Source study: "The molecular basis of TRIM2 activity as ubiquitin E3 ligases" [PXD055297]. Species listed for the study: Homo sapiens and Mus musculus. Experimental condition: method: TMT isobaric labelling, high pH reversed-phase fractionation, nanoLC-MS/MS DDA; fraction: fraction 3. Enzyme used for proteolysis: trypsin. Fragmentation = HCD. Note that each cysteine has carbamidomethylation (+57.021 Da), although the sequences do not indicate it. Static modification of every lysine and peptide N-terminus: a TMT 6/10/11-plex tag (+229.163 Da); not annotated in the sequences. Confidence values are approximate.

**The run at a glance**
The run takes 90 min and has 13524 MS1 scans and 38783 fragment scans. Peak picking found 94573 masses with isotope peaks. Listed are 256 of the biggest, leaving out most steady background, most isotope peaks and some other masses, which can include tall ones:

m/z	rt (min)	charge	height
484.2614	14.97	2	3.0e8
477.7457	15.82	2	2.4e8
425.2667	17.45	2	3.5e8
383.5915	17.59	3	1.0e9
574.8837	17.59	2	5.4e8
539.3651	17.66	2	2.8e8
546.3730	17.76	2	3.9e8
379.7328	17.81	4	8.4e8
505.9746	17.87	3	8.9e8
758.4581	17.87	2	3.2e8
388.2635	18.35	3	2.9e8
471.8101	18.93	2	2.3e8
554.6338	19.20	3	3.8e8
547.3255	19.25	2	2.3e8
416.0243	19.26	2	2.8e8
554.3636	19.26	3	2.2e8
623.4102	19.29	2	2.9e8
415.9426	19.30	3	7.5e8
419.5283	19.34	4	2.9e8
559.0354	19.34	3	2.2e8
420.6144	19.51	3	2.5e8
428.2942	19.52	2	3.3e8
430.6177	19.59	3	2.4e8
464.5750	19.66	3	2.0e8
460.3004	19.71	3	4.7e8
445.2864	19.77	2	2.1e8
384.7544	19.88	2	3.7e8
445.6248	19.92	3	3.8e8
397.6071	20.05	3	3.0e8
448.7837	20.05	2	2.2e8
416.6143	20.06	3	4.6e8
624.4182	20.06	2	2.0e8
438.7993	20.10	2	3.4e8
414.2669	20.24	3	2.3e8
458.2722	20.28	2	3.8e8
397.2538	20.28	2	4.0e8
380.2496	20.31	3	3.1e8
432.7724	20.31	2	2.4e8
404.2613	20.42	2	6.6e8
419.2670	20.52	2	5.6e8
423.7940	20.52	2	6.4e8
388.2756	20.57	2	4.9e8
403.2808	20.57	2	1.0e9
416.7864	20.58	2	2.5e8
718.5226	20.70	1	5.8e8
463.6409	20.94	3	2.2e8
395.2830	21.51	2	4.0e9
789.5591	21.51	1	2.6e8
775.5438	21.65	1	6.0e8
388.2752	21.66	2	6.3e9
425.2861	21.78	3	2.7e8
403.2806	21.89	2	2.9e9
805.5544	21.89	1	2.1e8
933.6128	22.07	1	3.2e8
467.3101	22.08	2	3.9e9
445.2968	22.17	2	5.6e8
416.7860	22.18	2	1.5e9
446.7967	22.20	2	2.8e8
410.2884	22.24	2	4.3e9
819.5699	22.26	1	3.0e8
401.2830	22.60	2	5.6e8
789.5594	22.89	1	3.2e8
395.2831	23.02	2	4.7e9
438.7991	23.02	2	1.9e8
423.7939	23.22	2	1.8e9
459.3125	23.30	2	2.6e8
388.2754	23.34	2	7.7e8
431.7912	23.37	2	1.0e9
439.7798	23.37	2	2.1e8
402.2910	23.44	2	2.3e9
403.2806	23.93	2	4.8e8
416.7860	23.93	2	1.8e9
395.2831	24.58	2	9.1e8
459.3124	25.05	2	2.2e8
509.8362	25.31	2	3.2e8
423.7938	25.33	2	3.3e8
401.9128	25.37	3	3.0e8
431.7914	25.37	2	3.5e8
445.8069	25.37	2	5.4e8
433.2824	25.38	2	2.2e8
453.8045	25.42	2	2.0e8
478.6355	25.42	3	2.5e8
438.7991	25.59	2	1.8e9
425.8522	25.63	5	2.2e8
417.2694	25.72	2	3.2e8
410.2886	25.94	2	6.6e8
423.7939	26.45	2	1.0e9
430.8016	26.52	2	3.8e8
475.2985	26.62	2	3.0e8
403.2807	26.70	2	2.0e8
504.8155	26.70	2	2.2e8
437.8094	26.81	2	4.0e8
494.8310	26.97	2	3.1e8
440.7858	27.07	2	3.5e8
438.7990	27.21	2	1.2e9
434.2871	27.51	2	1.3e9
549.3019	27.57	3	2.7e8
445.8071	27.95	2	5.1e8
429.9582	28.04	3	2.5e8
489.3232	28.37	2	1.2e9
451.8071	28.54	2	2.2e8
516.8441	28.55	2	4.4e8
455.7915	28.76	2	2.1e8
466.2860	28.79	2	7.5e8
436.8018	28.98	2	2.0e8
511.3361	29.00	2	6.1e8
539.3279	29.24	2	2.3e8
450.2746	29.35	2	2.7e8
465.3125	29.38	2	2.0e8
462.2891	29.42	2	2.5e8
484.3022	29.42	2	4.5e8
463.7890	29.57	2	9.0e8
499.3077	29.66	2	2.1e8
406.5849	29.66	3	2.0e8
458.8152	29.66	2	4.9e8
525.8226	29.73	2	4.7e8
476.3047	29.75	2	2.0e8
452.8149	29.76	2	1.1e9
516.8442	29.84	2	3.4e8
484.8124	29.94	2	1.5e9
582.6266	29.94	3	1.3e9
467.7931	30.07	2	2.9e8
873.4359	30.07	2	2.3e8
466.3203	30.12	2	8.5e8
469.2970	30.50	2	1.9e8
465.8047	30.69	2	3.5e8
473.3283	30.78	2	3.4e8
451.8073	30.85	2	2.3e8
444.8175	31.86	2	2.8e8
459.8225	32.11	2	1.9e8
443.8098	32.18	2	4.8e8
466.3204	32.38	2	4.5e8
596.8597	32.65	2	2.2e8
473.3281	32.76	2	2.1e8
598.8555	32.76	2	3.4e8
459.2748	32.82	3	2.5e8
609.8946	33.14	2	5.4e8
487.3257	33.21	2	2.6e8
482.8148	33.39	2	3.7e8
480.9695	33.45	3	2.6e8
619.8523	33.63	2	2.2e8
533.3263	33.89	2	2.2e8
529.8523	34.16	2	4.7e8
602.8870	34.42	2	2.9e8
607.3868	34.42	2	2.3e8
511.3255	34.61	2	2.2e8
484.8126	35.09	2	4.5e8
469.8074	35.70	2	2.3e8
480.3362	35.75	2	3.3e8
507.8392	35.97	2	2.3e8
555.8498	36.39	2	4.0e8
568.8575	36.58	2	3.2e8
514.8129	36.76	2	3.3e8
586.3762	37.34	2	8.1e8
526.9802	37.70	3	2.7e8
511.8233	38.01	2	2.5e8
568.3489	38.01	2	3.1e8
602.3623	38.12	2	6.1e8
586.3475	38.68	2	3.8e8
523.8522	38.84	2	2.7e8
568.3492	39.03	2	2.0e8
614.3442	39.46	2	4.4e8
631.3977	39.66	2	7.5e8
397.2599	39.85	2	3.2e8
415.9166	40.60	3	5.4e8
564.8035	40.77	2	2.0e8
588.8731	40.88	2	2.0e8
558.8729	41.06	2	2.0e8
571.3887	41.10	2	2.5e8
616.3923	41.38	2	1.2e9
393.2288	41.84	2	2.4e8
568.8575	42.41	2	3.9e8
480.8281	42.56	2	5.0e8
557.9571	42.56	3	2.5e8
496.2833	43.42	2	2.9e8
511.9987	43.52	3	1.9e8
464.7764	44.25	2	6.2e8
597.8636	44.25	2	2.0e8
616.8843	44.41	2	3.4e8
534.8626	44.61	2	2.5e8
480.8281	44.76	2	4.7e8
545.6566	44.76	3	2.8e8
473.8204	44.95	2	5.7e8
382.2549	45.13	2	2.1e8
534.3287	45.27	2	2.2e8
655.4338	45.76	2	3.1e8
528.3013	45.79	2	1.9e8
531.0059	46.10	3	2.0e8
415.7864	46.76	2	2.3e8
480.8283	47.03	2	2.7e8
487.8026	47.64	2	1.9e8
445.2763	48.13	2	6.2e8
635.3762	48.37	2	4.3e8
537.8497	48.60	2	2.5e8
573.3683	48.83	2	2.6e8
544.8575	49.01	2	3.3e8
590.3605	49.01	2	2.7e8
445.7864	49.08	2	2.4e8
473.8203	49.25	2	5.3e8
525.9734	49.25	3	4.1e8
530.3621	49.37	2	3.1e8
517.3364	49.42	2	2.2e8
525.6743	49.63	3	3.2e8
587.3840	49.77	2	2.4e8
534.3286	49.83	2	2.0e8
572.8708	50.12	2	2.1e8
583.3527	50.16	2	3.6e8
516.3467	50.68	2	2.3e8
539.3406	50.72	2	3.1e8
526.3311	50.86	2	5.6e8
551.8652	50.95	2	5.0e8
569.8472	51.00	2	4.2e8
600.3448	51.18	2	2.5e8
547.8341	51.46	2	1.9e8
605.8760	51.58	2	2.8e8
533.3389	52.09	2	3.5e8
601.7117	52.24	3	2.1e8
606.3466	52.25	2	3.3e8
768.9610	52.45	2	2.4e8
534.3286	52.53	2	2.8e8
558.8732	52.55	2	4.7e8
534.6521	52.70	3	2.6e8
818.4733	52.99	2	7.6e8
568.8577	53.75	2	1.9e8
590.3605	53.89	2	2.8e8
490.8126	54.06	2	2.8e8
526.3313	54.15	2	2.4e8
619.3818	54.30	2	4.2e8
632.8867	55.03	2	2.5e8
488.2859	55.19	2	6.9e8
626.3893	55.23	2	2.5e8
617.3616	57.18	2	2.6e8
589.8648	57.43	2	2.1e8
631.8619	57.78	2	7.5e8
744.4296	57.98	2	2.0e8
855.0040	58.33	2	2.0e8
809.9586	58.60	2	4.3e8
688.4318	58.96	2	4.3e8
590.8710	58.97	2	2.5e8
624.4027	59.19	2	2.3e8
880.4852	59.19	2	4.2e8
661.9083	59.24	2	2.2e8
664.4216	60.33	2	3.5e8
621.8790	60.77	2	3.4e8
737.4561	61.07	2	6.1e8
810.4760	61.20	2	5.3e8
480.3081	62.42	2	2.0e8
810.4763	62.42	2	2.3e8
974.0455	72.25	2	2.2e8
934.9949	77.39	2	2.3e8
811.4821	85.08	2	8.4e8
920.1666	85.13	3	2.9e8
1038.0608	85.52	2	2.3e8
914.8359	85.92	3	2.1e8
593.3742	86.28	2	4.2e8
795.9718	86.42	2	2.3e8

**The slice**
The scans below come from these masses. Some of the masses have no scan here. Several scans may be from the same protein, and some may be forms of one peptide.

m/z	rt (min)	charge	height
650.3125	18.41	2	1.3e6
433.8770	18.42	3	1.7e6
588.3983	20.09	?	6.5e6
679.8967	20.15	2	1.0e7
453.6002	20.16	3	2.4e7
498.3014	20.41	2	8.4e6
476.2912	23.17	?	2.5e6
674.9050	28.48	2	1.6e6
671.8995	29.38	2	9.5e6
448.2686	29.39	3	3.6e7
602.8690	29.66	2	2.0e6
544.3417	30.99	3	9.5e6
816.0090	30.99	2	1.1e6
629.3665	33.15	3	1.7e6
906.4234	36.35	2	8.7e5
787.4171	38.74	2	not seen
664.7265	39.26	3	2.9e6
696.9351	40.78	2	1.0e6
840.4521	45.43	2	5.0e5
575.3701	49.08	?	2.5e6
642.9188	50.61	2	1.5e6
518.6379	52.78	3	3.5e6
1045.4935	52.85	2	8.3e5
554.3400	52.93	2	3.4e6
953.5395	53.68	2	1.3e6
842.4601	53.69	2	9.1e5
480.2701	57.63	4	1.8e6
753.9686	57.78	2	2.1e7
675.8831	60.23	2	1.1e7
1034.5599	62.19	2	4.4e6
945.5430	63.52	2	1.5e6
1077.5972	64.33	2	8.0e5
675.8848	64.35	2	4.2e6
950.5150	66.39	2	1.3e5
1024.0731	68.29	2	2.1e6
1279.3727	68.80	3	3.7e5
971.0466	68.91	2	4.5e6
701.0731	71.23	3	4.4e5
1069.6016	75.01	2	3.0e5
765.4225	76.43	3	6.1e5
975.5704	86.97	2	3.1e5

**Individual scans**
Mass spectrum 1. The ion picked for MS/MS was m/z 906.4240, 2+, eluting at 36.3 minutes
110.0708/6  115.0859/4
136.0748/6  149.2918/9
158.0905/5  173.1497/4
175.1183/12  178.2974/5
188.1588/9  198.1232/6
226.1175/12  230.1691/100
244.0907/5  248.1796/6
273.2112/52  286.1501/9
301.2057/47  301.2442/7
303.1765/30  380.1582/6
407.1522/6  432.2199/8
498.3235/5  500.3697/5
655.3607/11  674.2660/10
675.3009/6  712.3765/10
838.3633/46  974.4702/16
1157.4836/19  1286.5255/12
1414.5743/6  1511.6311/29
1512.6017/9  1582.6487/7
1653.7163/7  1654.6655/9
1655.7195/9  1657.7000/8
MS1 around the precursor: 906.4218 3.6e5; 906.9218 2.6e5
Best candidate: APQEGFDYNEEQR
Probability: 99%
Identified fragments: 136.0748 (imm. Y), 158.0905 (y1-NH3), 175.1183 (y1), 198.1232 (internal PQ-CO), 226.1175 (internal PQ), 230.1691 (tag ion), 244.0907 (internal NE), 273.2112 (a1), 286.1501 (y2-NH3), 301.2057 (b1), 303.1765 (y2), 407.1522 (internal YNE), 432.2199 (y3), 498.3235 (a3), 655.3607 (b4), 675.3009 (y5), 712.3765 (b5), 838.3633 (y6), 974.4702 (b7), 1157.4836 (y9), 1286.5255 (y10), 1414.5743 (y11), 1511.6311 (y12)

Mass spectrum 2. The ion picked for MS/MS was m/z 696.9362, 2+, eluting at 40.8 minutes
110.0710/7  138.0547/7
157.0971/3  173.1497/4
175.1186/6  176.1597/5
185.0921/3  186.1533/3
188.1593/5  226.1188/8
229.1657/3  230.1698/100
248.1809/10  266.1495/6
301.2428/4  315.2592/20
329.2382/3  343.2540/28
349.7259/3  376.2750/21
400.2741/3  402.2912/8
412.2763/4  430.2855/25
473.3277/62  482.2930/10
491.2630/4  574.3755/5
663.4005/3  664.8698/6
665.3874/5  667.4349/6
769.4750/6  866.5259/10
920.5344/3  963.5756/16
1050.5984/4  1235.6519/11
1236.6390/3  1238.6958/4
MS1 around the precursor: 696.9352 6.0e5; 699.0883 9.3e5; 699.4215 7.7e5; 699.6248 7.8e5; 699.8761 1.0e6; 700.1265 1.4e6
Best candidate: ISPPAPQPK
Probability: 99%
Identified fragments: 157.0971 (internal SP-CO), 185.0921 (internal SP), 226.1188 (internal PQ), 230.1698 (tag ion), 266.1495 (internal PPA), 315.2592 (a1), 343.2540 (b1), 349.7259 (y4 2+), 376.2750 (y1), 402.2912 (a2), 412.2763 (b2-H2O), 430.2855 (b2), 473.3277 (y2), 482.2930 (y7 2+), 491.2630 (internal PPAPQ), 769.4750 (y5), 866.5259 (y6), 920.5344 (b7), 963.5756 (y7)

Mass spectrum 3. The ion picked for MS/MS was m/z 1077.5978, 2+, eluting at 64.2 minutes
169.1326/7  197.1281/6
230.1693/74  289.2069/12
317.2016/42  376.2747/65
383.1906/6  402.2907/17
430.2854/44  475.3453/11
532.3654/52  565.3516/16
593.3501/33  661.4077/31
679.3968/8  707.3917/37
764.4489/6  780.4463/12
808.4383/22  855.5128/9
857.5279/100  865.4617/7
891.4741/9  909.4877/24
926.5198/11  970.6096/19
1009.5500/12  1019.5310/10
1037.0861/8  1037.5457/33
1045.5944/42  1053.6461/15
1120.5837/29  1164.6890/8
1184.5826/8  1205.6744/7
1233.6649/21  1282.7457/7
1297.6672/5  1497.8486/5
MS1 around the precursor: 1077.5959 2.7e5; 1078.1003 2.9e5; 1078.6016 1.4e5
Best candidate: SLYNTTQM[Oxidation]LPVEGVK
Probability: 99%
Identified fragments: 169.1326 (internal PV-CO), 197.1281 (internal PV), 230.1693 (tag ion), 289.2069 (a1), 317.2016 (b1), 376.2747 (y1), 383.1906 (internal PVEG), 402.2907 (a2), 430.2854 (b2), 475.3453 (y2), 532.3654 (y3), 565.3516 (a3), 593.3501 (b3), 661.4077 (y4), 679.3968 (a4), 707.3917 (b4), 780.4463 (a5), 808.4383 (b5), 857.5279 (y6), 891.4741 (b6-H2O), 909.4877 (b6), 970.6096 (y7), 1009.5500 (a7), 1019.5310 (b7-H2O), 1037.5457 (b7), 1045.5944 (precursor-CH4SO 2+), 1053.6461 (y8-CH4SO), 1120.5837 (b8-CH4SO), 1184.5826 (b8), 1233.6649 (b9-CH4SO), 1297.6672 (b9), 1497.8486 (y12-CH4SO)

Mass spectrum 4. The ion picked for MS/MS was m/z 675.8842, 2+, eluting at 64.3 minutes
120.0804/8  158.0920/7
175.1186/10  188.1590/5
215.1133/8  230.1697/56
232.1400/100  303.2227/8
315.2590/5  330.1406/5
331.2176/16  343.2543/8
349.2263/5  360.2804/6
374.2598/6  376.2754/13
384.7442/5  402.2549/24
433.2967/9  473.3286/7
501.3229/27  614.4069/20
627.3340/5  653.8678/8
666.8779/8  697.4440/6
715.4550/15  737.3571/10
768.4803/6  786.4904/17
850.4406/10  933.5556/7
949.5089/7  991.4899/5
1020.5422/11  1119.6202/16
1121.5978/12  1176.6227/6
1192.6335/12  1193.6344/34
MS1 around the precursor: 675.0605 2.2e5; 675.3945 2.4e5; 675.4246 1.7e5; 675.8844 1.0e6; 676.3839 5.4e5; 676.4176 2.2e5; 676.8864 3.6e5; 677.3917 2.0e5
Best candidate: TLGLTVNM[Oxidation]TR
Probability: 99%
Identified fragments: 158.0920 (y1-NH3), 175.1186 (y1), 230.1697 (tag ion), 303.2227 (a1), 331.2176 (b1), 473.3286 (a3), 501.3229 (b3), 614.4069 (b4), 666.8779 (precursor-H2O 2+), 697.4440 (b5-H2O), 715.4550 (b5), 737.3571 (y6), 850.4406 (y7), 1020.5422 (y9)

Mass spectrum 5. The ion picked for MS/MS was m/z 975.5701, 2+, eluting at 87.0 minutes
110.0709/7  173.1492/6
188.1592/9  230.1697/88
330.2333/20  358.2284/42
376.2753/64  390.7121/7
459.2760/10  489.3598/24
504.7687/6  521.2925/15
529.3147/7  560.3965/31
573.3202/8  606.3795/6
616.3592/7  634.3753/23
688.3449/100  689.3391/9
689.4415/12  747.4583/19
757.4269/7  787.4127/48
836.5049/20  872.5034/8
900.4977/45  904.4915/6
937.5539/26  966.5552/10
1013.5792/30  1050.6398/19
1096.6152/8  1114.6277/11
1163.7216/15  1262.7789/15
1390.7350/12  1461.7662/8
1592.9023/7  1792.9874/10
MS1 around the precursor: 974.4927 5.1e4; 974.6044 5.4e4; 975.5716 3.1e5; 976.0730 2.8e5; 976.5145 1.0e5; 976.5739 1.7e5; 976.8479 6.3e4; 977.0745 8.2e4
Best candidate: QTNDVLLTFEALK
Probability: 99%
Identified fragments: 230.1697 (tag ion), 330.2333 (a1), 358.2284 (b1), 376.2753 (y1), 459.2760 (b2), 489.3598 (y2), 560.3965 (y3), 573.3202 (b3), 688.3449 (b4), 689.4415 (y4), 787.4127 (b5), 836.5049 (y5), 872.5034 (a6), 900.4977 (b6), 937.5539 (y6), 966.5552 (precursor-H2O 2+), 1013.5792 (b7), 1050.6398 (y7), 1096.6152 (b8-H2O), 1114.6277 (b8), 1163.7216 (y8), 1262.7789 (y9), 1390.7350 (b10), 1461.7662 (b11), 1592.9023 (y12)

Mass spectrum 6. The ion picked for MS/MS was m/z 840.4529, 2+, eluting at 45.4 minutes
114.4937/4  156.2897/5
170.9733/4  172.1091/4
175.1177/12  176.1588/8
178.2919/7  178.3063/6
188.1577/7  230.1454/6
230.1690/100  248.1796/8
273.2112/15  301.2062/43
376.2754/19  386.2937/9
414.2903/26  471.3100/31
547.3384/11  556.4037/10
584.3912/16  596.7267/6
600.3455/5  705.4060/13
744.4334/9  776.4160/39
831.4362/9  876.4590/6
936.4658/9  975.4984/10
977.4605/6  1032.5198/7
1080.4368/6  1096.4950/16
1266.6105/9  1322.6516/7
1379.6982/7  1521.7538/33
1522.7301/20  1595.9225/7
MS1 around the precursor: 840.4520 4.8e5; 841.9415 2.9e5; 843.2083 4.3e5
Best candidate: ALGICCAGTGNK
Probability: 99%
Identified fragments: 230.1690 (tag ion), 273.2112 (a1), 301.2062 (b1), 376.2754 (y1), 386.2937 (a2), 414.2903 (b2), 471.3100 (b3), 547.3384 (y3), 556.4037 (a4), 584.3912 (b4), 705.4060 (y5), 744.4334 (b5), 831.4362 (precursor-H2O 2+), 936.4658 (y7), 975.4984 (b7), 1032.5198 (b8), 1096.4950 (y8), 1266.6105 (y10), 1379.6982 (y11)

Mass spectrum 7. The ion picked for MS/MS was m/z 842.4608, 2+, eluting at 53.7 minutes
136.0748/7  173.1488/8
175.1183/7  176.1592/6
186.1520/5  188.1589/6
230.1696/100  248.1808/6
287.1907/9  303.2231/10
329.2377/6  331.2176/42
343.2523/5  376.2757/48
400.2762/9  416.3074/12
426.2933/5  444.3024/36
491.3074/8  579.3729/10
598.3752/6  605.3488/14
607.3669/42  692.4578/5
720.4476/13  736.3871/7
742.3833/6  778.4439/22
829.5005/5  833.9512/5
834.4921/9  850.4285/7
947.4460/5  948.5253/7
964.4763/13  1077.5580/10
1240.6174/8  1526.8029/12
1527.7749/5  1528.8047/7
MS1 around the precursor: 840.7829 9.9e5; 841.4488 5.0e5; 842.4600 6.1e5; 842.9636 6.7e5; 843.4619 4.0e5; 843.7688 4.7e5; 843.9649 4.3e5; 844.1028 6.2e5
Best candidate: TIYINNMNDK
Probability: 99%
Identified fragments: 136.0748 (imm. Y), 230.1696 (tag ion), 303.2231 (a1), 331.2176 (b1), 376.2757 (y1), 416.3074 (a2), 426.2933 (b2-H2O), 444.3024 (b2), 491.3074 (y2), 579.3729 (a3), 605.3488 (y3), 607.3669 (b3), 692.4578 (a4), 720.4476 (b4), 736.3871 (y4), 833.9512 (precursor-NH3 2+), 834.4921 (b5), 850.4285 (y5), 947.4460 (y6-NH3), 948.5253 (b6), 964.4763 (y6), 1077.5580 (y7), 1240.6174 (y8)

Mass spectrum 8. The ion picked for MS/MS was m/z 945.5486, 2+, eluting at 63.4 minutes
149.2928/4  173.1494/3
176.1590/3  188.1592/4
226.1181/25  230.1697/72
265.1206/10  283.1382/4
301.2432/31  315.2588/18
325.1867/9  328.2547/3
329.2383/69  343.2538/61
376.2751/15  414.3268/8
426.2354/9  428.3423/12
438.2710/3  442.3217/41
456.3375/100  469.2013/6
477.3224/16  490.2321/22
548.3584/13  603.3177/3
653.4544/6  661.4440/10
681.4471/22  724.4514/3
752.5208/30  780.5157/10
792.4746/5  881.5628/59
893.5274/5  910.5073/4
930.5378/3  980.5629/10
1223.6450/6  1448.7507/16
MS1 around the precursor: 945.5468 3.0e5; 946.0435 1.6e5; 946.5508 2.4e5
Best candidate: VIPQGADSTMLATK
Probability: 90%
Identified fragments: 230.1697 (tag ion), 283.1382 (internal PQG), 301.2432 (a1), 329.2383 (b1), 376.2751 (y1), 414.3268 (a2), 442.3217 (b2), 469.2013 (internal PQGAD), 477.3224 (y2), 548.3584 (y3), 603.3177 (y10-H2O 2+), 661.4440 (y4), 724.4514 (b5), 792.4746 (y5), 893.5274 (y6), 910.5073 (b7), 980.5629 (y7), 1223.6450 (y10), 1448.7507 (y12)

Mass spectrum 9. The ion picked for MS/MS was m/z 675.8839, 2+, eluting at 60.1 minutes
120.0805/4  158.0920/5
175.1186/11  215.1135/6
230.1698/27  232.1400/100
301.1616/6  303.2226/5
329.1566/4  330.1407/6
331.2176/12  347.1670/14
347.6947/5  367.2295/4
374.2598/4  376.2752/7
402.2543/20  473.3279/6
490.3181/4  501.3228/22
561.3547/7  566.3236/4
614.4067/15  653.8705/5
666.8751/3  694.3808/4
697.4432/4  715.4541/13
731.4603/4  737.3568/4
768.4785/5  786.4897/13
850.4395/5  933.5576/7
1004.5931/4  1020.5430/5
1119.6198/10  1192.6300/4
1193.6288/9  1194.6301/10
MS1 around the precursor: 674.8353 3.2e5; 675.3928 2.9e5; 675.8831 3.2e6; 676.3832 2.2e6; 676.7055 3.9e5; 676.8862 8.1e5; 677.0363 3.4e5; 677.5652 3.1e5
The same precursor as scan 4, but 4 min earlier. The peaks in common include scan 4's b1, b3, b4, b5, y1, y6, y7 and y9.
Best candidate: TLGLTVNM[Oxidation]TR
Probability: 99%
Identified fragments: 158.0920 (y1-NH3), 175.1186 (y1), 230.1698 (tag ion), 303.2226 (a1), 331.2176 (b1), 473.3279 (a3), 501.3228 (b3), 614.4067 (b4), 666.8751 (precursor-H2O 2+), 697.4432 (b5-H2O), 715.4541 (b5), 737.3568 (y6), 850.4395 (y7), 1020.5430 (y9)

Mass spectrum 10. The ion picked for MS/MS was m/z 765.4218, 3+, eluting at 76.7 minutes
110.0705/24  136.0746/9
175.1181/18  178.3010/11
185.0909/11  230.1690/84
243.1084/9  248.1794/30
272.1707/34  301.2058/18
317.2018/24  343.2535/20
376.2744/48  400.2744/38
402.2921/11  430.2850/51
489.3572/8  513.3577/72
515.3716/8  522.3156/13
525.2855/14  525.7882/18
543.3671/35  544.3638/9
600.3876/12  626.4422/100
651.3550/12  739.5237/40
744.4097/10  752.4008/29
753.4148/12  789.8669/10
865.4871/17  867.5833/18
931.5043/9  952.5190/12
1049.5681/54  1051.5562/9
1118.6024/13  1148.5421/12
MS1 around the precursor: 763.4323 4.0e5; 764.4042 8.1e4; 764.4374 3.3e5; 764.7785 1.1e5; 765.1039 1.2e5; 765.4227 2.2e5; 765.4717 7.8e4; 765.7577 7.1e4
Best candidate: no confident match

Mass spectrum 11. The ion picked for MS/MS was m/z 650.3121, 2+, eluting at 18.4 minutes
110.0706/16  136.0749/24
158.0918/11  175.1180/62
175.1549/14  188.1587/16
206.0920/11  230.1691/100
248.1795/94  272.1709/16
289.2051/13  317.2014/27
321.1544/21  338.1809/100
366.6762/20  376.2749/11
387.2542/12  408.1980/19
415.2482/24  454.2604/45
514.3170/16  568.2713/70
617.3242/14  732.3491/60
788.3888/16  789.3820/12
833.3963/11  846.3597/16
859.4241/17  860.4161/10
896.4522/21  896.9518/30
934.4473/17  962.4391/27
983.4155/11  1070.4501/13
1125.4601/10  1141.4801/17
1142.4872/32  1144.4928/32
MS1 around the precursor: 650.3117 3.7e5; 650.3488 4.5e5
Best candidate: SHYDTEYR
Probability: 99%
Identified fragments: 110.0706 (imm. H), 136.0749 (imm. Y), 158.0918 (y1-NH3), 175.1180 (y1), 230.1691 (tag ion), 289.2051 (a1), 317.2014 (b1), 321.1544 (y2-NH3), 338.1809 (y2), 366.6762 (b4 2+), 408.1980 (b5-H2O 2+), 454.2604 (b2), 568.2713 (y4), 617.3242 (b3), 732.3491 (b4), 833.3963 (b5), 846.3597 (y6), 934.4473 (a6), 962.4391 (b6), 983.4155 (y7)

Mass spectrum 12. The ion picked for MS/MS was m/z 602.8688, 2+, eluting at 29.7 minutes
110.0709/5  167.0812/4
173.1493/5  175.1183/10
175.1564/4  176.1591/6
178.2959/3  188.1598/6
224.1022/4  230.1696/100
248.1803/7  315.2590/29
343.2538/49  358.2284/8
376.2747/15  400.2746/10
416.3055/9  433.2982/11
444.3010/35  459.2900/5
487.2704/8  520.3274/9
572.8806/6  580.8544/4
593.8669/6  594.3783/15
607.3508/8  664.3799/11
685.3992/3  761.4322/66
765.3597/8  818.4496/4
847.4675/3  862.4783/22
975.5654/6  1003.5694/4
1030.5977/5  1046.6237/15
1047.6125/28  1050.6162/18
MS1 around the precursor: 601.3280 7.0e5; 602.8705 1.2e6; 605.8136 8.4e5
Best candidate: LTPGSSGK
Probability: 99%
Identified fragments: 230.1696 (tag ion), 315.2590 (a1), 343.2538 (b1), 376.2747 (y1), 416.3055 (a2), 433.2982 (y2), 444.3010 (b2), 520.3274 (y3), 593.8669 (precursor-H2O 2+), 664.3799 (y5), 685.3992 (b5), 761.4322 (y6), 862.4783 (y7)

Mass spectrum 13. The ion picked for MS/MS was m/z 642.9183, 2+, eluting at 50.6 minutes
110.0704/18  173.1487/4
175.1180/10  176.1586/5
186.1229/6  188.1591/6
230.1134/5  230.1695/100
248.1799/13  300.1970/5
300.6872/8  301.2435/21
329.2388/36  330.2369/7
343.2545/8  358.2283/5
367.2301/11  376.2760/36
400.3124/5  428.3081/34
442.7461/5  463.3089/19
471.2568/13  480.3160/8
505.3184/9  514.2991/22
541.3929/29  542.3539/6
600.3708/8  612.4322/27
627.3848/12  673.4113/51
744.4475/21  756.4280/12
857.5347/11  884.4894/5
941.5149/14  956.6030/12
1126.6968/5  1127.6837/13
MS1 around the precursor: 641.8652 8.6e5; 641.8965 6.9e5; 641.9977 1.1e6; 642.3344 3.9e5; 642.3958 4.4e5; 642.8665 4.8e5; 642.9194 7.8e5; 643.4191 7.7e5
Best candidate: VVLAPAEK
Probability: 99%
Identified fragments: 230.1695 (tag ion), 301.2435 (a1), 329.2388 (b1), 376.2760 (y1), 400.3124 (a2), 428.3081 (b2), 505.3184 (y2), 541.3929 (b3), 612.4322 (b4), 673.4113 (y4), 744.4475 (y5), 857.5347 (y6), 956.6030 (y7)

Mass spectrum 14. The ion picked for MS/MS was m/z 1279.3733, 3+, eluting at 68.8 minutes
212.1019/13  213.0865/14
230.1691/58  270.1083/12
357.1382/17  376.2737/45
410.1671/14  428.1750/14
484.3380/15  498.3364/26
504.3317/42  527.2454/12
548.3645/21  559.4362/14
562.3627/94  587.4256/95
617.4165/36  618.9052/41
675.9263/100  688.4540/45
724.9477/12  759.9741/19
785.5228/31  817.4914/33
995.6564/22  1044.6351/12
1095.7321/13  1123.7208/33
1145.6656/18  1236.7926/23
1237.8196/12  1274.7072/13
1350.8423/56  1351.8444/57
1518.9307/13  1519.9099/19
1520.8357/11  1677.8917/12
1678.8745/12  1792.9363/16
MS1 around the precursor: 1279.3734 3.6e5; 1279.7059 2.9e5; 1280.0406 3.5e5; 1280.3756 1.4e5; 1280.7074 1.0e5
Best candidate: KPTPIQLNPAPDGSAVNGTSSAETNLEALQK
Probability: 99%
Identified fragments: 212.1019 (internal NP), 213.0865 (internal PD), 230.1691 (tag ion), 270.1083 (internal PDG), 357.1382 (internal PDGS), 376.2737 (y1), 428.1750 (internal PDGSA), 498.3364 (b5 2+), 504.3317 (y2), 527.2454 (internal PDGSAV), 559.4362 (a1), 562.3627 (b6 2+), 587.4256 (b1), 617.4165 (y3), 618.9052 (b7 2+), 675.9263 (b8 2+), 688.4540 (y4), 759.9741 (b10 2+), 785.5228 (b3), 817.4914 (y5), 995.6564 (b5), 1123.7208 (b6), 1145.6656 (y8), 1236.7926 (b7), 1274.7072 (y9), 1350.8423 (b8), 1351.8444 (b8 M+1), 1518.9307 (b10), 1677.8917 (y14)

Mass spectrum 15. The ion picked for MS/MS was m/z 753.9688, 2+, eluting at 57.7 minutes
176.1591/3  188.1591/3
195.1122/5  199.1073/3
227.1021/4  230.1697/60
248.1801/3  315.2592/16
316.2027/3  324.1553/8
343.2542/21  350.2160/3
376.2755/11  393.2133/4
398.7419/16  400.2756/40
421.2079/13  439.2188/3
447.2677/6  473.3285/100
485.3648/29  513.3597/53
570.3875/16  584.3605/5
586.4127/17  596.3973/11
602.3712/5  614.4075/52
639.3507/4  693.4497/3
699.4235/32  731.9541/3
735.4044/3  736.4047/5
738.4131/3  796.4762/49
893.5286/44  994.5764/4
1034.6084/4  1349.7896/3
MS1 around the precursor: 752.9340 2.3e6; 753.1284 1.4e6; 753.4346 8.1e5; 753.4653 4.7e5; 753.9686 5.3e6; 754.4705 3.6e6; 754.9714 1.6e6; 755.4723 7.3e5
Best candidate: LGLTPPPEPK
Probability: 99%
Identified fragments: 195.1122 (internal PP), 199.1073 (internal TP), 227.1021 (internal PE), 230.1697 (tag ion), 315.2592 (a1), 324.1553 (internal PPE), 343.2542 (b1), 376.2755 (y1), 393.2133 (internal TPPP), 398.7419 (y5 2+), 400.2756 (b2), 421.2079 (internal PPPE), 447.2677 (y6 2+), 473.3285 (y2), 485.3648 (a3), 513.3597 (b3), 584.3605 (y3-H2O), 586.4127 (a4), 596.3973 (b4-H2O), 602.3712 (y3), 614.4075 (b4), 693.4497 (b5-H2O), 699.4235 (y4), 796.4762 (y5), 893.5286 (y6), 994.5764 (y7), 1034.6084 (b8)

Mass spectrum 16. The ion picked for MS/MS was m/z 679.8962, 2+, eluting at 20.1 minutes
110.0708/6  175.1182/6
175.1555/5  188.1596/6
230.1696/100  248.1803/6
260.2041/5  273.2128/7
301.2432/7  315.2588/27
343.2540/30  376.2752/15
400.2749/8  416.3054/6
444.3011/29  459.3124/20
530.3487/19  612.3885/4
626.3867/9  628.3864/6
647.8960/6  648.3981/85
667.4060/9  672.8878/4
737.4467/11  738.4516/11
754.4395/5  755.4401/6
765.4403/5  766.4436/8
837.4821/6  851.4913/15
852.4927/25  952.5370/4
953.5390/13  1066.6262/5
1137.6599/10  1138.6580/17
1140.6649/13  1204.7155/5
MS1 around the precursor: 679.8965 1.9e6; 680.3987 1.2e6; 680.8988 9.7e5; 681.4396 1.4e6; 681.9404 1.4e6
Best candidate: ITPSHAM[Oxidation]K
Probability: 99%
Identified fragments: 110.0708 (imm. H), 230.1696 (tag ion), 315.2588 (a1), 343.2540 (b1), 376.2752 (y1), 416.3054 (a2), 444.3011 (b2), 459.3124 (y2-CH4SO), 530.3487 (y3-CH4SO), 628.3864 (b4), 647.8960 (precursor-CH4SO 2+), 667.4060 (y4-CH4SO), 737.4467 (a5), 754.4395 (y5-CH4SO), 765.4403 (b5), 851.4913 (y6-CH4SO), 952.5370 (y7-CH4SO)

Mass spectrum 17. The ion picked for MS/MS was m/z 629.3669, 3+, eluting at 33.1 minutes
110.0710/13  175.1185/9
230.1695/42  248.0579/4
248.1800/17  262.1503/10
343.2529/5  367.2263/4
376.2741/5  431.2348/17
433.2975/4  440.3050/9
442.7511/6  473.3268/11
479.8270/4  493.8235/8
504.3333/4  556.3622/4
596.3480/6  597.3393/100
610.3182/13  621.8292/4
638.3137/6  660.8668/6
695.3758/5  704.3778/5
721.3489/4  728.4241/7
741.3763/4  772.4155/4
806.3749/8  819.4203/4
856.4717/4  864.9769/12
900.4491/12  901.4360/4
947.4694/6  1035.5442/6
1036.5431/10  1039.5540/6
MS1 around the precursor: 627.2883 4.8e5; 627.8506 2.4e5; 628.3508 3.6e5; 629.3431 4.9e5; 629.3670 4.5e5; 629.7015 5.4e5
Best candidate: LANTKPTVGDGQAR
Probability: 90%
Identified fragments: 175.1185 (y1), 230.1695 (tag ion), 343.2529 (b1), 431.2348 (y4), 493.8235 (b5 2+), 728.4241 (b10 2+), 772.4155 (y13 2+), 900.4491 (y9)

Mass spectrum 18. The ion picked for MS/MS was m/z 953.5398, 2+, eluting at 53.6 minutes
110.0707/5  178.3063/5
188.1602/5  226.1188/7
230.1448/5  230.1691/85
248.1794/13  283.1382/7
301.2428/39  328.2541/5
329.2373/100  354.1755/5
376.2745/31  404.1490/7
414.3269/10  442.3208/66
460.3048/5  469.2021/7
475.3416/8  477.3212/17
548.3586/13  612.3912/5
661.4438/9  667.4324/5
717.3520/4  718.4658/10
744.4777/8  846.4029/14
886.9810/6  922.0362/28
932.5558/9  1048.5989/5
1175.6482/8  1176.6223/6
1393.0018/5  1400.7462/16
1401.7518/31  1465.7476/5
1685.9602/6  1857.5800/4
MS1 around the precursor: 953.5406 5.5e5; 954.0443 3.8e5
Relative to scan 8, the neutral mass is about 15.98 Da heavier. Recurring here: scan 8's b1, b2, y1, y2, y3 and y4.
Best candidate: VIPQGADSTM[Oxidation]LATK
Probability: 99%
Identified fragments: 226.1188 (internal PQ), 230.1691 (tag ion), 283.1382 (internal PQG), 301.2428 (a1), 329.2373 (b1), 354.1755 (internal PQGA), 376.2745 (y1), 414.3269 (a2), 442.3208 (b2), 469.2021 (internal PQGAD), 477.3212 (y2), 548.3586 (y3), 661.4438 (y4), 667.4324 (b4), 744.4777 (y5-CH4SO), 932.5558 (y7-CH4SO), 1175.6482 (y10-CH4SO), 1400.7462 (y12-CH4SO)

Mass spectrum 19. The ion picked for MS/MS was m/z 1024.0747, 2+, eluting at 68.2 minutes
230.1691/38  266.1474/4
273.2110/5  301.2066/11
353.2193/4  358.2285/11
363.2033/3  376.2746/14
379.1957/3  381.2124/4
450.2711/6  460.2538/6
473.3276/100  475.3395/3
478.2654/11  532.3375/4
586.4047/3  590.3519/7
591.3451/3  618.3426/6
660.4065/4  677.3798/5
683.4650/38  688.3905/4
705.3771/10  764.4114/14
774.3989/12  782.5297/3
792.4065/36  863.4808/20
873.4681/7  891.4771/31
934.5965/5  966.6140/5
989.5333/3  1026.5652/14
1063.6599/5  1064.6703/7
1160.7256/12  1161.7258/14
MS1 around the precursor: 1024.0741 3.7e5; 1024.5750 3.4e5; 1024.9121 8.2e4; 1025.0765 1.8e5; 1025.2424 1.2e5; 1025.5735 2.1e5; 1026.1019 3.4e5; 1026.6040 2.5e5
Best candidate: unknown

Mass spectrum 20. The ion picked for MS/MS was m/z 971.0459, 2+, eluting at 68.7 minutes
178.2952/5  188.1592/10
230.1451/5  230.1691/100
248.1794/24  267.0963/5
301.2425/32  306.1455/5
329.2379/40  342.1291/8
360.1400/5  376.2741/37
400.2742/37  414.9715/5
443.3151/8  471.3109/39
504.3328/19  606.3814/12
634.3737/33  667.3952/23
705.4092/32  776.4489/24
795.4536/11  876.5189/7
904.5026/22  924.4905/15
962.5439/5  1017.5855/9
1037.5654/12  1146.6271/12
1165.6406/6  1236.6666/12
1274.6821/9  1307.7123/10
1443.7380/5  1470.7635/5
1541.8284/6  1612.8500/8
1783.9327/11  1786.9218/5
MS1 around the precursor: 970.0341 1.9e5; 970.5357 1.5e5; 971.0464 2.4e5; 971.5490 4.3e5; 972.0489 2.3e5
Best candidate: VAAYAAQLEQYQK
Probability: 99%
Identified fragments: 230.1691 (tag ion), 301.2425 (a1), 306.1455 (internal AAY), 329.2379 (b1), 376.2741 (y1), 400.2742 (b2), 443.3151 (a3), 471.3109 (b3), 504.3328 (y2), 606.3814 (a4), 634.3737 (b4), 667.3952 (y3), 705.4092 (b5), 776.4489 (b6), 795.4536 (y4), 904.5026 (b7), 924.4905 (y5), 1017.5855 (b8), 1037.5654 (y6), 1146.6271 (b9), 1165.6406 (y7), 1236.6666 (y8), 1274.6821 (b10), 1307.7123 (y9), 1470.7635 (y10), 1541.8284 (y11), 1612.8500 (y12)

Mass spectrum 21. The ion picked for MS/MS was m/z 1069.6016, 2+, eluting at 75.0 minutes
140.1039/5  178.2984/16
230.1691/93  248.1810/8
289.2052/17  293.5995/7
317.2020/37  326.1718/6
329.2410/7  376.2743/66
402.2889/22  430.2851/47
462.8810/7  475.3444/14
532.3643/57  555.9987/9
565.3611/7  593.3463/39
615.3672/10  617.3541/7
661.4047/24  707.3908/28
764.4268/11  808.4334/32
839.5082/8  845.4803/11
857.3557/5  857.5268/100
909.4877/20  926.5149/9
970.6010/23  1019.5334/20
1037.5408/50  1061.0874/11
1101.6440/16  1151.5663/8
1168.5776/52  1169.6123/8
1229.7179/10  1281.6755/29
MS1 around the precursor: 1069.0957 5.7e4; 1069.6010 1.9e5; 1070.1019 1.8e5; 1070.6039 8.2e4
Relative to scan 3, this peptide measures about 15.99 Da lighter. Recurring here: that scan's b6, b7, y1, y2, y3, y4, y6 and y7. Moved by the same mass: scan 3's b8 to 1168.5776, b9 to 1281.6755.
Best candidate: SLYNTTQMLPVEGVK
Probability: 99%
Identified fragments: 230.1691 (tag ion), 289.2052 (a1), 317.2020 (b1), 326.1718 (internal PVE), 376.2743 (y1), 402.2889 (a2), 430.2851 (b2), 475.3444 (y2), 532.3643 (y3), 565.3611 (a3), 593.3463 (b3), 615.3672 (y9 2+), 661.4047 (y4), 707.3908 (b4), 764.4268 (y12-H2O 2+), 808.4334 (b5), 839.5082 (y6-H2O), 857.5268 (y6), 909.4877 (b6), 970.6010 (y7), 1019.5334 (b7-H2O), 1037.5408 (b7), 1061.0874 (precursor-NH3 2+), 1101.6440 (y8), 1151.5663 (b8-NH3), 1168.5776 (b8), 1229.7179 (y9), 1281.6755 (b9)

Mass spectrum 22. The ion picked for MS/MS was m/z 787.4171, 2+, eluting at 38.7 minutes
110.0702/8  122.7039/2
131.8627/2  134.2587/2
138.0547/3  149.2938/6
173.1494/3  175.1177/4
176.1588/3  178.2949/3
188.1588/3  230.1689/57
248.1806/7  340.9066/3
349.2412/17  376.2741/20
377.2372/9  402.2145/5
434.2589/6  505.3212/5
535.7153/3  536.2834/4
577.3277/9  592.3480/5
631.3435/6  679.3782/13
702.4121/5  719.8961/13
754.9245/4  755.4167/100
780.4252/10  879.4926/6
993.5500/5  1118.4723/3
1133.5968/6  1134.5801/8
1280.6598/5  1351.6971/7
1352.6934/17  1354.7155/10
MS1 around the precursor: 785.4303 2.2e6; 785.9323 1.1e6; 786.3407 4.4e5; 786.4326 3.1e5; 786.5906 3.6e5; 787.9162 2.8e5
Best candidate: FGM[Oxidation]NVTSSEK
Probability: 99%
Identified fragments: 230.1689 (tag ion), 349.2412 (a1), 376.2741 (y1), 377.2372 (b1), 434.2589 (b2), 505.3212 (y2), 592.3480 (y3), 679.3782 (y4), 755.4167 (precursor-CH4SO 2+), 780.4252 (y5), 879.4926 (y6), 993.5500 (y7), 1133.5968 (y9-CH4SO)

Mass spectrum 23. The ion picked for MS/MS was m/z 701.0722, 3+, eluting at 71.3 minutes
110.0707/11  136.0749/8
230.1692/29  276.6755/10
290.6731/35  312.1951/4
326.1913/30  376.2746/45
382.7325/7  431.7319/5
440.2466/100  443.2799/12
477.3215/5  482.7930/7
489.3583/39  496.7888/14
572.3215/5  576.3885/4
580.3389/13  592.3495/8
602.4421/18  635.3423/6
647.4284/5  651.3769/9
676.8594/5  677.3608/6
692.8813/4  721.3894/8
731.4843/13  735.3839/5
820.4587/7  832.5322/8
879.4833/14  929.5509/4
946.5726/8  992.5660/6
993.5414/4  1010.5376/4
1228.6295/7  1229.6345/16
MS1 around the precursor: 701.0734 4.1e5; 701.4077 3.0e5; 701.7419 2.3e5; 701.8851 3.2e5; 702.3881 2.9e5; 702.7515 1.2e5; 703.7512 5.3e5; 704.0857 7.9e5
Best candidate: VNHALDLYNTEILK
Probability: 99%
Identified fragments: 110.0707 (imm. H), 136.0749 (imm. Y), 230.1692 (tag ion), 290.6731 (b3 2+), 326.1913 (b4 2+), 376.2746 (y1), 382.7325 (b5 2+), 431.7319 (b6-NH3 2+), 440.2466 (b6 2+), 443.2799 (b2), 489.3583 (y2), 496.7888 (b7 2+), 580.3389 (b3), 602.4421 (y3), 635.3423 (b9 2+), 651.3769 (b4), 676.8594 (b10-H2O 2+), 677.3608 (b10-H2O 2+ M+1), 731.4843 (y4), 832.5322 (y5), 879.4833 (b6), 929.5509 (y6-NH3), 946.5726 (y6), 992.5660 (b7)

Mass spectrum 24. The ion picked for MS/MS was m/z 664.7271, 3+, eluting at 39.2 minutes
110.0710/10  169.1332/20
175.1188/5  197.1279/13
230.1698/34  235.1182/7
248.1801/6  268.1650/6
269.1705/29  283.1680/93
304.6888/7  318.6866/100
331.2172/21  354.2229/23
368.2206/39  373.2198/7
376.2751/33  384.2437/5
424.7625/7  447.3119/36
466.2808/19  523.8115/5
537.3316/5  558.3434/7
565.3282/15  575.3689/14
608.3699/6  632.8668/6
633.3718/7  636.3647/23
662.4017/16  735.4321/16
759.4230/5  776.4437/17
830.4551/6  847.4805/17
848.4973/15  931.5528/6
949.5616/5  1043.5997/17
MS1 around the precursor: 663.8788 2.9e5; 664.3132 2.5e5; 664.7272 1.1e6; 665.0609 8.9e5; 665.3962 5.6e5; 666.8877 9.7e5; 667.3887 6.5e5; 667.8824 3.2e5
Best candidate: TPHAVLTPVANSQAK
Probability: 99%
Identified fragments: 110.0710 (imm. H), 169.1332 (internal PV-CO), 197.1279 (internal PV), 230.1698 (tag ion), 235.1182 (internal PH), 268.1650 (internal PVA), 283.1680 (b3 2+), 318.6866 (b4 2+), 331.2172 (b1), 368.2206 (b5 2+), 376.2751 (y1), 424.7625 (b6 2+), 447.3119 (y2), 466.2808 (b7-H2O 2+), 523.8115 (b8 2+), 537.3316 (a3), 558.3434 (y3-NH3), 565.3282 (b3), 575.3689 (y3), 608.3699 (a4), 636.3647 (b4), 662.4017 (y4), 735.4321 (b5), 759.4230 (y5-NH3), 776.4437 (y5), 830.4551 (y6-NH3), 847.4805 (y6), 931.5528 (b7-H2O), 949.5616 (b7), 1043.5997 (y8)

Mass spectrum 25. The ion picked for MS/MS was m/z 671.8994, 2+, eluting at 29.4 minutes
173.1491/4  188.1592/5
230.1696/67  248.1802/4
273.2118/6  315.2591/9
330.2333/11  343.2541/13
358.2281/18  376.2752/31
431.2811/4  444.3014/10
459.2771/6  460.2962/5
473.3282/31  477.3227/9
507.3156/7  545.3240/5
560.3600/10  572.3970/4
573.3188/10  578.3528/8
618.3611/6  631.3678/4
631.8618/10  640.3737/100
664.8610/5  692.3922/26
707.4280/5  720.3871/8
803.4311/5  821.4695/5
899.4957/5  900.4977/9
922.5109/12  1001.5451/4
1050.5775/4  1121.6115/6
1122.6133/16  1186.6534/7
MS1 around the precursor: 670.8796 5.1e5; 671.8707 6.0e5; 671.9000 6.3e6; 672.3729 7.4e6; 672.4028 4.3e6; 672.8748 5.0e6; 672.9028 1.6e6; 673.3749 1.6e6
Relative to scan 16, the neutral mass is about 15.99 Da lighter. The peaks in common include scan 16's b1, b2 and y1.
Best candidate: ITPSHAMK
Probability: 99%
Identified fragments: 230.1696 (tag ion), 315.2591 (a1), 343.2541 (b1), 376.2752 (y1), 444.3014 (b2), 507.3156 (y2), 578.3528 (y3), 899.4957 (y6)

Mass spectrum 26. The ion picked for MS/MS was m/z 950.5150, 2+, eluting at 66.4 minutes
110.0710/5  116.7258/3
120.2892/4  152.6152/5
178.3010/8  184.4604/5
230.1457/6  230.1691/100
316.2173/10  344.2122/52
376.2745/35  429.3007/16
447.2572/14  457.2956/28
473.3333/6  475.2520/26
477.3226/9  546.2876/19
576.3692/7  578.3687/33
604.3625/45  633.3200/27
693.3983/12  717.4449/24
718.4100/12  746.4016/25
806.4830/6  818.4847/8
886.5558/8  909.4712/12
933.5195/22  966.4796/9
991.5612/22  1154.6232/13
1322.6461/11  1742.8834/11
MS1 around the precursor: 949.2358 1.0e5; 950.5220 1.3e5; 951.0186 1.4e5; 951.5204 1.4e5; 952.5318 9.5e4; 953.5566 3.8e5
Best candidate: NMASLYGQLDTTK
Probability: 99%
Identified fragments: 230.1691 (tag ion), 316.2173 (a1), 344.2122 (b1), 376.2745 (y1), 447.2572 (a2), 475.2520 (b2), 477.3226 (y2), 546.2876 (b3), 578.3687 (y3), 633.3200 (b4), 693.3983 (y4), 718.4100 (a5), 746.4016 (b5), 806.4830 (y5), 909.4712 (b6), 966.4796 (b7), 991.5612 (y7), 1154.6232 (y8), 1322.6461 (b10)

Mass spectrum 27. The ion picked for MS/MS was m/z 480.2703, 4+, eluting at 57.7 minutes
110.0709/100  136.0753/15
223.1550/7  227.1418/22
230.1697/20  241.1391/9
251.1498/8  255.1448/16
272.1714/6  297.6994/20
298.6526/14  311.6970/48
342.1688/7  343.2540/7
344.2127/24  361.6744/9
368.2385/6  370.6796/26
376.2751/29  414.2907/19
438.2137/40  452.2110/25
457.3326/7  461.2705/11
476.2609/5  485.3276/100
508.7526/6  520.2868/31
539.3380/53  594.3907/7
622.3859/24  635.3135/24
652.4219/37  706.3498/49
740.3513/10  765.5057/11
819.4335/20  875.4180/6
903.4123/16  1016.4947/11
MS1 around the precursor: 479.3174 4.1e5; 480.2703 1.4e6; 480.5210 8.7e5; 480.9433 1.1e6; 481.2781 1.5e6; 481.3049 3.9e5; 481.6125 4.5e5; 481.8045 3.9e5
Best candidate: NHDSGYLHLLYK
Probability: 99%
Identified fragments: 110.0709 (imm. H), 136.0753 (imm. Y), 223.1550 (internal LH-CO), 230.1697 (tag ion), 241.1391 (b2 2+), 251.1498 (internal LH), 298.6526 (b3 2+), 342.1688 (b4 2+), 344.2127 (b1), 361.6744 (b5-H2O 2+), 370.6796 (b5 2+), 376.2751 (y1), 452.2110 (b6 2+), 508.7526 (b7 2+), 539.3380 (y2), 652.4219 (y3), 740.3513 (b5), 765.5057 (y4), 875.4180 (a6), 903.4123 (b6), 1016.4947 (b7)
Likely also present: IAAHLADFTPR [z=3] - 272.1714 (y2), 414.2907 (b2), 485.3276 (b3), 520.2868 (y4), 622.3859 (b4), 635.3135 (y5), 706.3498 (y6), 819.4335 (y7)

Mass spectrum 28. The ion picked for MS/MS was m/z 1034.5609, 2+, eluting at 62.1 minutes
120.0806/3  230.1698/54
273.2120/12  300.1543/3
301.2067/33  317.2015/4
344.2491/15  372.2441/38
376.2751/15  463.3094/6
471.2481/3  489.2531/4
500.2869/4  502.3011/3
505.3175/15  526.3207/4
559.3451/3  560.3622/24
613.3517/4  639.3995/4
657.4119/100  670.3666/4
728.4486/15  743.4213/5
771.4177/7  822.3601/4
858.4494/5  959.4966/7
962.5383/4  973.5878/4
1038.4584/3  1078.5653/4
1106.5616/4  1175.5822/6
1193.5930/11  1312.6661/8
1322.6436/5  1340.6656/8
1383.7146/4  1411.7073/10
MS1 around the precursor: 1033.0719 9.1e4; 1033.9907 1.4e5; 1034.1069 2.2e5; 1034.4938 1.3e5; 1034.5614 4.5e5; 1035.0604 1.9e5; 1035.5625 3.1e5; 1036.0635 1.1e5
Best candidate: AAPGSGTSTFSFAPPSK
Probability: 99%
Identified fragments: 120.0806 (imm. F), 230.1698 (tag ion), 273.2120 (a1), 301.2067 (b1), 344.2491 (a2), 372.2441 (b2), 376.2751 (y1), 463.3094 (y2), 526.3207 (b4), 560.3622 (y3), 613.3517 (b5), 639.3995 (y4-H2O), 657.4119 (y4), 670.3666 (b6), 728.4486 (y5), 743.4213 (a7), 771.4177 (b7), 858.4494 (b8), 959.4966 (b9), 962.5383 (y7), 1078.5653 (a10), 1106.5616 (b10), 1175.5822 (b11-H2O), 1193.5930 (b11), 1312.6661 (a12), 1322.6436 (b12-H2O), 1340.6656 (b12), 1383.7146 (a13), 1411.7073 (b13)

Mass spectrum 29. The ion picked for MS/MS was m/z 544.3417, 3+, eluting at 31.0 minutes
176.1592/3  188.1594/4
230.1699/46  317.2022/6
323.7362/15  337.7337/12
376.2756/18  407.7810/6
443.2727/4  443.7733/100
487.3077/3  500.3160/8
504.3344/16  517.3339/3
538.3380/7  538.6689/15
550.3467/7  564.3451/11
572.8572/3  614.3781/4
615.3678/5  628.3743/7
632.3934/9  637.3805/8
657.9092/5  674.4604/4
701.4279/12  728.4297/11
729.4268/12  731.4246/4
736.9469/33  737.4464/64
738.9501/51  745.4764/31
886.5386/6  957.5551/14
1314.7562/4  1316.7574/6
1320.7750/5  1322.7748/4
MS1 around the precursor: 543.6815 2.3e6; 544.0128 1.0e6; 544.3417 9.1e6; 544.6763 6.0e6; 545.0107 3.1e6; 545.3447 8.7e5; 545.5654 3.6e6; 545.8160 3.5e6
Best candidate: SKPDLQQK
Probability: 99%
Identified fragments: 230.1699 (tag ion), 317.2022 (b1), 337.7337 (b2 2+), 376.2756 (y1), 443.7733 (b4 2+), 487.3077 (y2-NH3), 500.3160 (b5 2+), 504.3344 (y2), 538.3380 (precursor-H2O 3+), 538.6689 (precursor-NH3 3+), 564.3451 (b6 2+), 614.3781 (y3-H2O), 615.3678 (y3-NH3), 628.3743 (b7 2+), 632.3934 (y3), 657.9092 (y7 2+), 674.4604 (b2), 745.4764 (y4), 886.5386 (b4), 957.5551 (y6)

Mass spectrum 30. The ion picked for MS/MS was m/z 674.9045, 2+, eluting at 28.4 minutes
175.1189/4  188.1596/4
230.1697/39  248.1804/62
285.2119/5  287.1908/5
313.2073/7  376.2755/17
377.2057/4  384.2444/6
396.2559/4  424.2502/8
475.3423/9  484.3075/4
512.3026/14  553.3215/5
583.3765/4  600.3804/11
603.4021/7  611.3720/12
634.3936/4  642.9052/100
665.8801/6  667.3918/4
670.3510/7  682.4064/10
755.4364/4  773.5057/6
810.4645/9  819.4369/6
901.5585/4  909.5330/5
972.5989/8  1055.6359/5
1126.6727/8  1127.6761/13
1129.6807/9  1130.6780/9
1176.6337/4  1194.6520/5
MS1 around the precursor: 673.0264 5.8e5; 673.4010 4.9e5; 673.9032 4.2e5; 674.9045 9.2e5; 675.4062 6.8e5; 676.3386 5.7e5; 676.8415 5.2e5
Best candidate: M[Oxidation]AQVAQVK
Probability: 90%
Identified fragments: 230.1697 (tag ion), 376.2755 (y1), 377.2057 (b1), 384.2444 (b2-CH4SO), 475.3423 (y2), 512.3026 (b3-CH4SO), 603.4021 (y3), 611.3720 (b4-CH4SO), 642.9052 (precursor-CH4SO 2+), 682.4064 (b5-CH4SO), 773.5057 (y5), 810.4645 (b6-CH4SO), 901.5585 (y6), 909.5330 (b7-CH4SO), 972.5989 (y7)

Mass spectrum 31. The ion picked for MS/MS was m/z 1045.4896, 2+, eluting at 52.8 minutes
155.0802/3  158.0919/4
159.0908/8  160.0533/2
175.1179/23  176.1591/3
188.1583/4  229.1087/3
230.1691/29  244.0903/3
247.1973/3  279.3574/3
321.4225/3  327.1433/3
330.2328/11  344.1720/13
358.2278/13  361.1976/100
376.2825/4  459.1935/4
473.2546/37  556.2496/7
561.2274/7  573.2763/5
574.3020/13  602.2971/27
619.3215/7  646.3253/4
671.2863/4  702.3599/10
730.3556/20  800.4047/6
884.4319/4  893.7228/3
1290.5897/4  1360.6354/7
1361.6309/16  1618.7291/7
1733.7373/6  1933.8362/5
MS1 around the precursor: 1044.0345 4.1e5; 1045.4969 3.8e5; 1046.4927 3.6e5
Best candidate: QDEQPGYNELNPDWR
Probability: 99%
Identified fragments: 155.0802 (internal PG), 158.0919 (y1-NH3), 159.0908 (imm. W), 175.1179 (y1), 230.1691 (tag ion), 244.0903 (internal NE), 330.2328 (a1), 344.1720 (y2-NH3), 358.2278 (b1), 361.1976 (y2), 459.1935 (y3-NH3), 473.2546 (b2), 556.2496 (y4-NH3), 561.2274 (internal PGYNE), 573.2763 (y4), 574.3020 (a3), 602.2971 (b3), 702.3599 (a4), 730.3556 (b4), 800.4047 (y6), 884.4319 (b6), 1360.6354 (y11)

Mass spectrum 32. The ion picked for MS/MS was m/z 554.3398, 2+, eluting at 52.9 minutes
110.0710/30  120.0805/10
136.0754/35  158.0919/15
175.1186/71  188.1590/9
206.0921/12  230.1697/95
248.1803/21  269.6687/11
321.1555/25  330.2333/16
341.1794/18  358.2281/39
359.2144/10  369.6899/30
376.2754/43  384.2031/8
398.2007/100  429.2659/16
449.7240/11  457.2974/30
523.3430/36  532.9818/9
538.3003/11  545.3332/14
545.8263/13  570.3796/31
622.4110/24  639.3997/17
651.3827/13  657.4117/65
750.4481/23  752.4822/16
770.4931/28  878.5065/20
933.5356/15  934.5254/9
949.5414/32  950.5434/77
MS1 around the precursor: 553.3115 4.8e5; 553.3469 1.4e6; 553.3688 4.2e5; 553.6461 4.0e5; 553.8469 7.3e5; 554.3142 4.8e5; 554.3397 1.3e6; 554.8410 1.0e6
Best candidate: QVLSLYR
Probability: 99%
Identified fragments: 136.0754 (imm. Y), 158.0919 (y1-NH3), 175.1186 (y1), 230.1697 (tag ion), 321.1555 (y2-NH3), 330.2333 (a1), 358.2281 (b1), 457.2974 (b2), 538.3003 (y4), 545.3332 (precursor-H2O 2+), 545.8263 (precursor-NH3 2+), 570.3796 (b3), 639.3997 (b4-H2O), 651.3827 (y5), 657.4117 (b4), 750.4481 (y6), 752.4822 (b5-H2O), 770.4931 (b5)

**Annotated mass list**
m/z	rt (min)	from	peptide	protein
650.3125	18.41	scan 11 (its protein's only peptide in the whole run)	SHYDTEYR	Acp6 (rests on one peptide)
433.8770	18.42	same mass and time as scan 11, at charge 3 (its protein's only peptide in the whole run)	SHYDTEYR	Acp6 (rests on one peptide)
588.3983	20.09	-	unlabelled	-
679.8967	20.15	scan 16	ITPSHAM[Oxidation]K	Snrpb2
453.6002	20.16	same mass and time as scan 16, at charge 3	ITPSHAM[Oxidation]K	Snrpb2
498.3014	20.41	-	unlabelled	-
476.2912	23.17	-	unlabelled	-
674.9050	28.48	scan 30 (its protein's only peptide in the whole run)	M[Oxidation]AQVAQVK	Tm7sf3 (rests on one peptide)
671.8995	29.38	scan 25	ITPSHAMK	Snrpb2
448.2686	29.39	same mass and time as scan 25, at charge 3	ITPSHAMK	Snrpb2
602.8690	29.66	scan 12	LTPGSSGK	Gprin1
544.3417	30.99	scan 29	SKPDLQQK	Nbas
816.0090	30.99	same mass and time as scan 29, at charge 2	SKPDLQQK	Nbas
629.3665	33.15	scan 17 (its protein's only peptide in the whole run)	LANTKPTVGDGQAR	Parg (rests on one peptide)
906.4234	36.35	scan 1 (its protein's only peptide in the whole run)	APQEGFDYNEEQR	Cbll1 (rests on one peptide)
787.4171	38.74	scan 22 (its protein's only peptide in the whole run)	FGM[Oxidation]NVTSSEK	Mtmr14 (rests on one peptide)
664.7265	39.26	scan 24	TPHAVLTPVANSQAK	Nup214
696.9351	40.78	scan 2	ISPPAPQPK	Prpf3
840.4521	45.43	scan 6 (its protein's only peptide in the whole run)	ALGICCAGTGNK	Psmd1 (rests on one peptide)
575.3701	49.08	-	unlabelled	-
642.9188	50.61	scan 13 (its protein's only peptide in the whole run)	VVLAPAEK	Cux2 (rests on one peptide)
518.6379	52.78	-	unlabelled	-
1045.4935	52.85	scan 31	QDEQPGYNELNPDWR	Nbas
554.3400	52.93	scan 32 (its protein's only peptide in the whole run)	QVLSLYR	Sdhaf1 (or a close relative) (rests on one peptide)
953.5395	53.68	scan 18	VIPQGADSTM[Oxidation]LATK	Nup214
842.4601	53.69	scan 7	TIYINNMNDK	Snrpb2
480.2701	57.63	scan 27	NHDSGYLHLLYK	Nup214
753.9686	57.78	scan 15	LGLTPPPEPK	Prpf3
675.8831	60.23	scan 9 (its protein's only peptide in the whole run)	TLGLTVNM[Oxidation]TR	Usp47 (rests on one peptide)
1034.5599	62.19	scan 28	AAPGSGTSTFSFAPPSK	Nup214
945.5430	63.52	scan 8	VIPQGADSTMLATK	Nup214
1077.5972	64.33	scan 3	SLYNTTQM[Oxidation]LPVEGVK	Nbas
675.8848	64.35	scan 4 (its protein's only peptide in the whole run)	TLGLTVNM[Oxidation]TR	Usp47 (rests on one peptide)
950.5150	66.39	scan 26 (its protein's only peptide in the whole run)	NMASLYGQLDTTK	Ntng1 (rests on one peptide)
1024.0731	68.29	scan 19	unlabelled	-
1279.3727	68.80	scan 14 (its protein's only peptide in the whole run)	KPTPIQLNPAPDGSAVNGTSSAETNLEALQK	Map2k1 (rests on one peptide)
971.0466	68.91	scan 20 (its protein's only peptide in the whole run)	VAAYAAQLEQYQK	Napb (rests on one peptide)
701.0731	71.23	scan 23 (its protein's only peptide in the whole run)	VNHALDLYNTEILK	Brinp1 (rests on one peptide)
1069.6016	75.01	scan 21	SLYNTTQMLPVEGVK	Nbas
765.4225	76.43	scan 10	unlabelled	-
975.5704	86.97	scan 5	QTNDVLLTFEALK	Dcaf1

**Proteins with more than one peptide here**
- Scans 2 and 15: 2 peptides of U4/U6 small nuclear ribonucleoprotein Prp3 (Prpf3, Q922U1). These scans cover residues 163-171 and 466-475 of its 683 residues.
- Scans 3, 21, 29 and 31: 3 peptides of Neuroblastoma amplified sequence (Nbas, E9Q411). These scans cover residues 357-371, 975-982 and 2211-2225 of its 2356 residues.
- Scans 7, 16 and 25: 2 peptides of U2 small nuclear ribonucleoprotein B'' (Snrpb2, Q9CQI7). These scans cover residues 8-17 and 212-219 of its 225 residues.
- Scans 8, 18, 24, 27 and 28: 4 peptides of Nuclear pore complex protein Nup214 (Nup214, Q80U93). These scans cover residues 509-525, 783-794, 1066-1079 and 1156-1170 of its 2085 residues.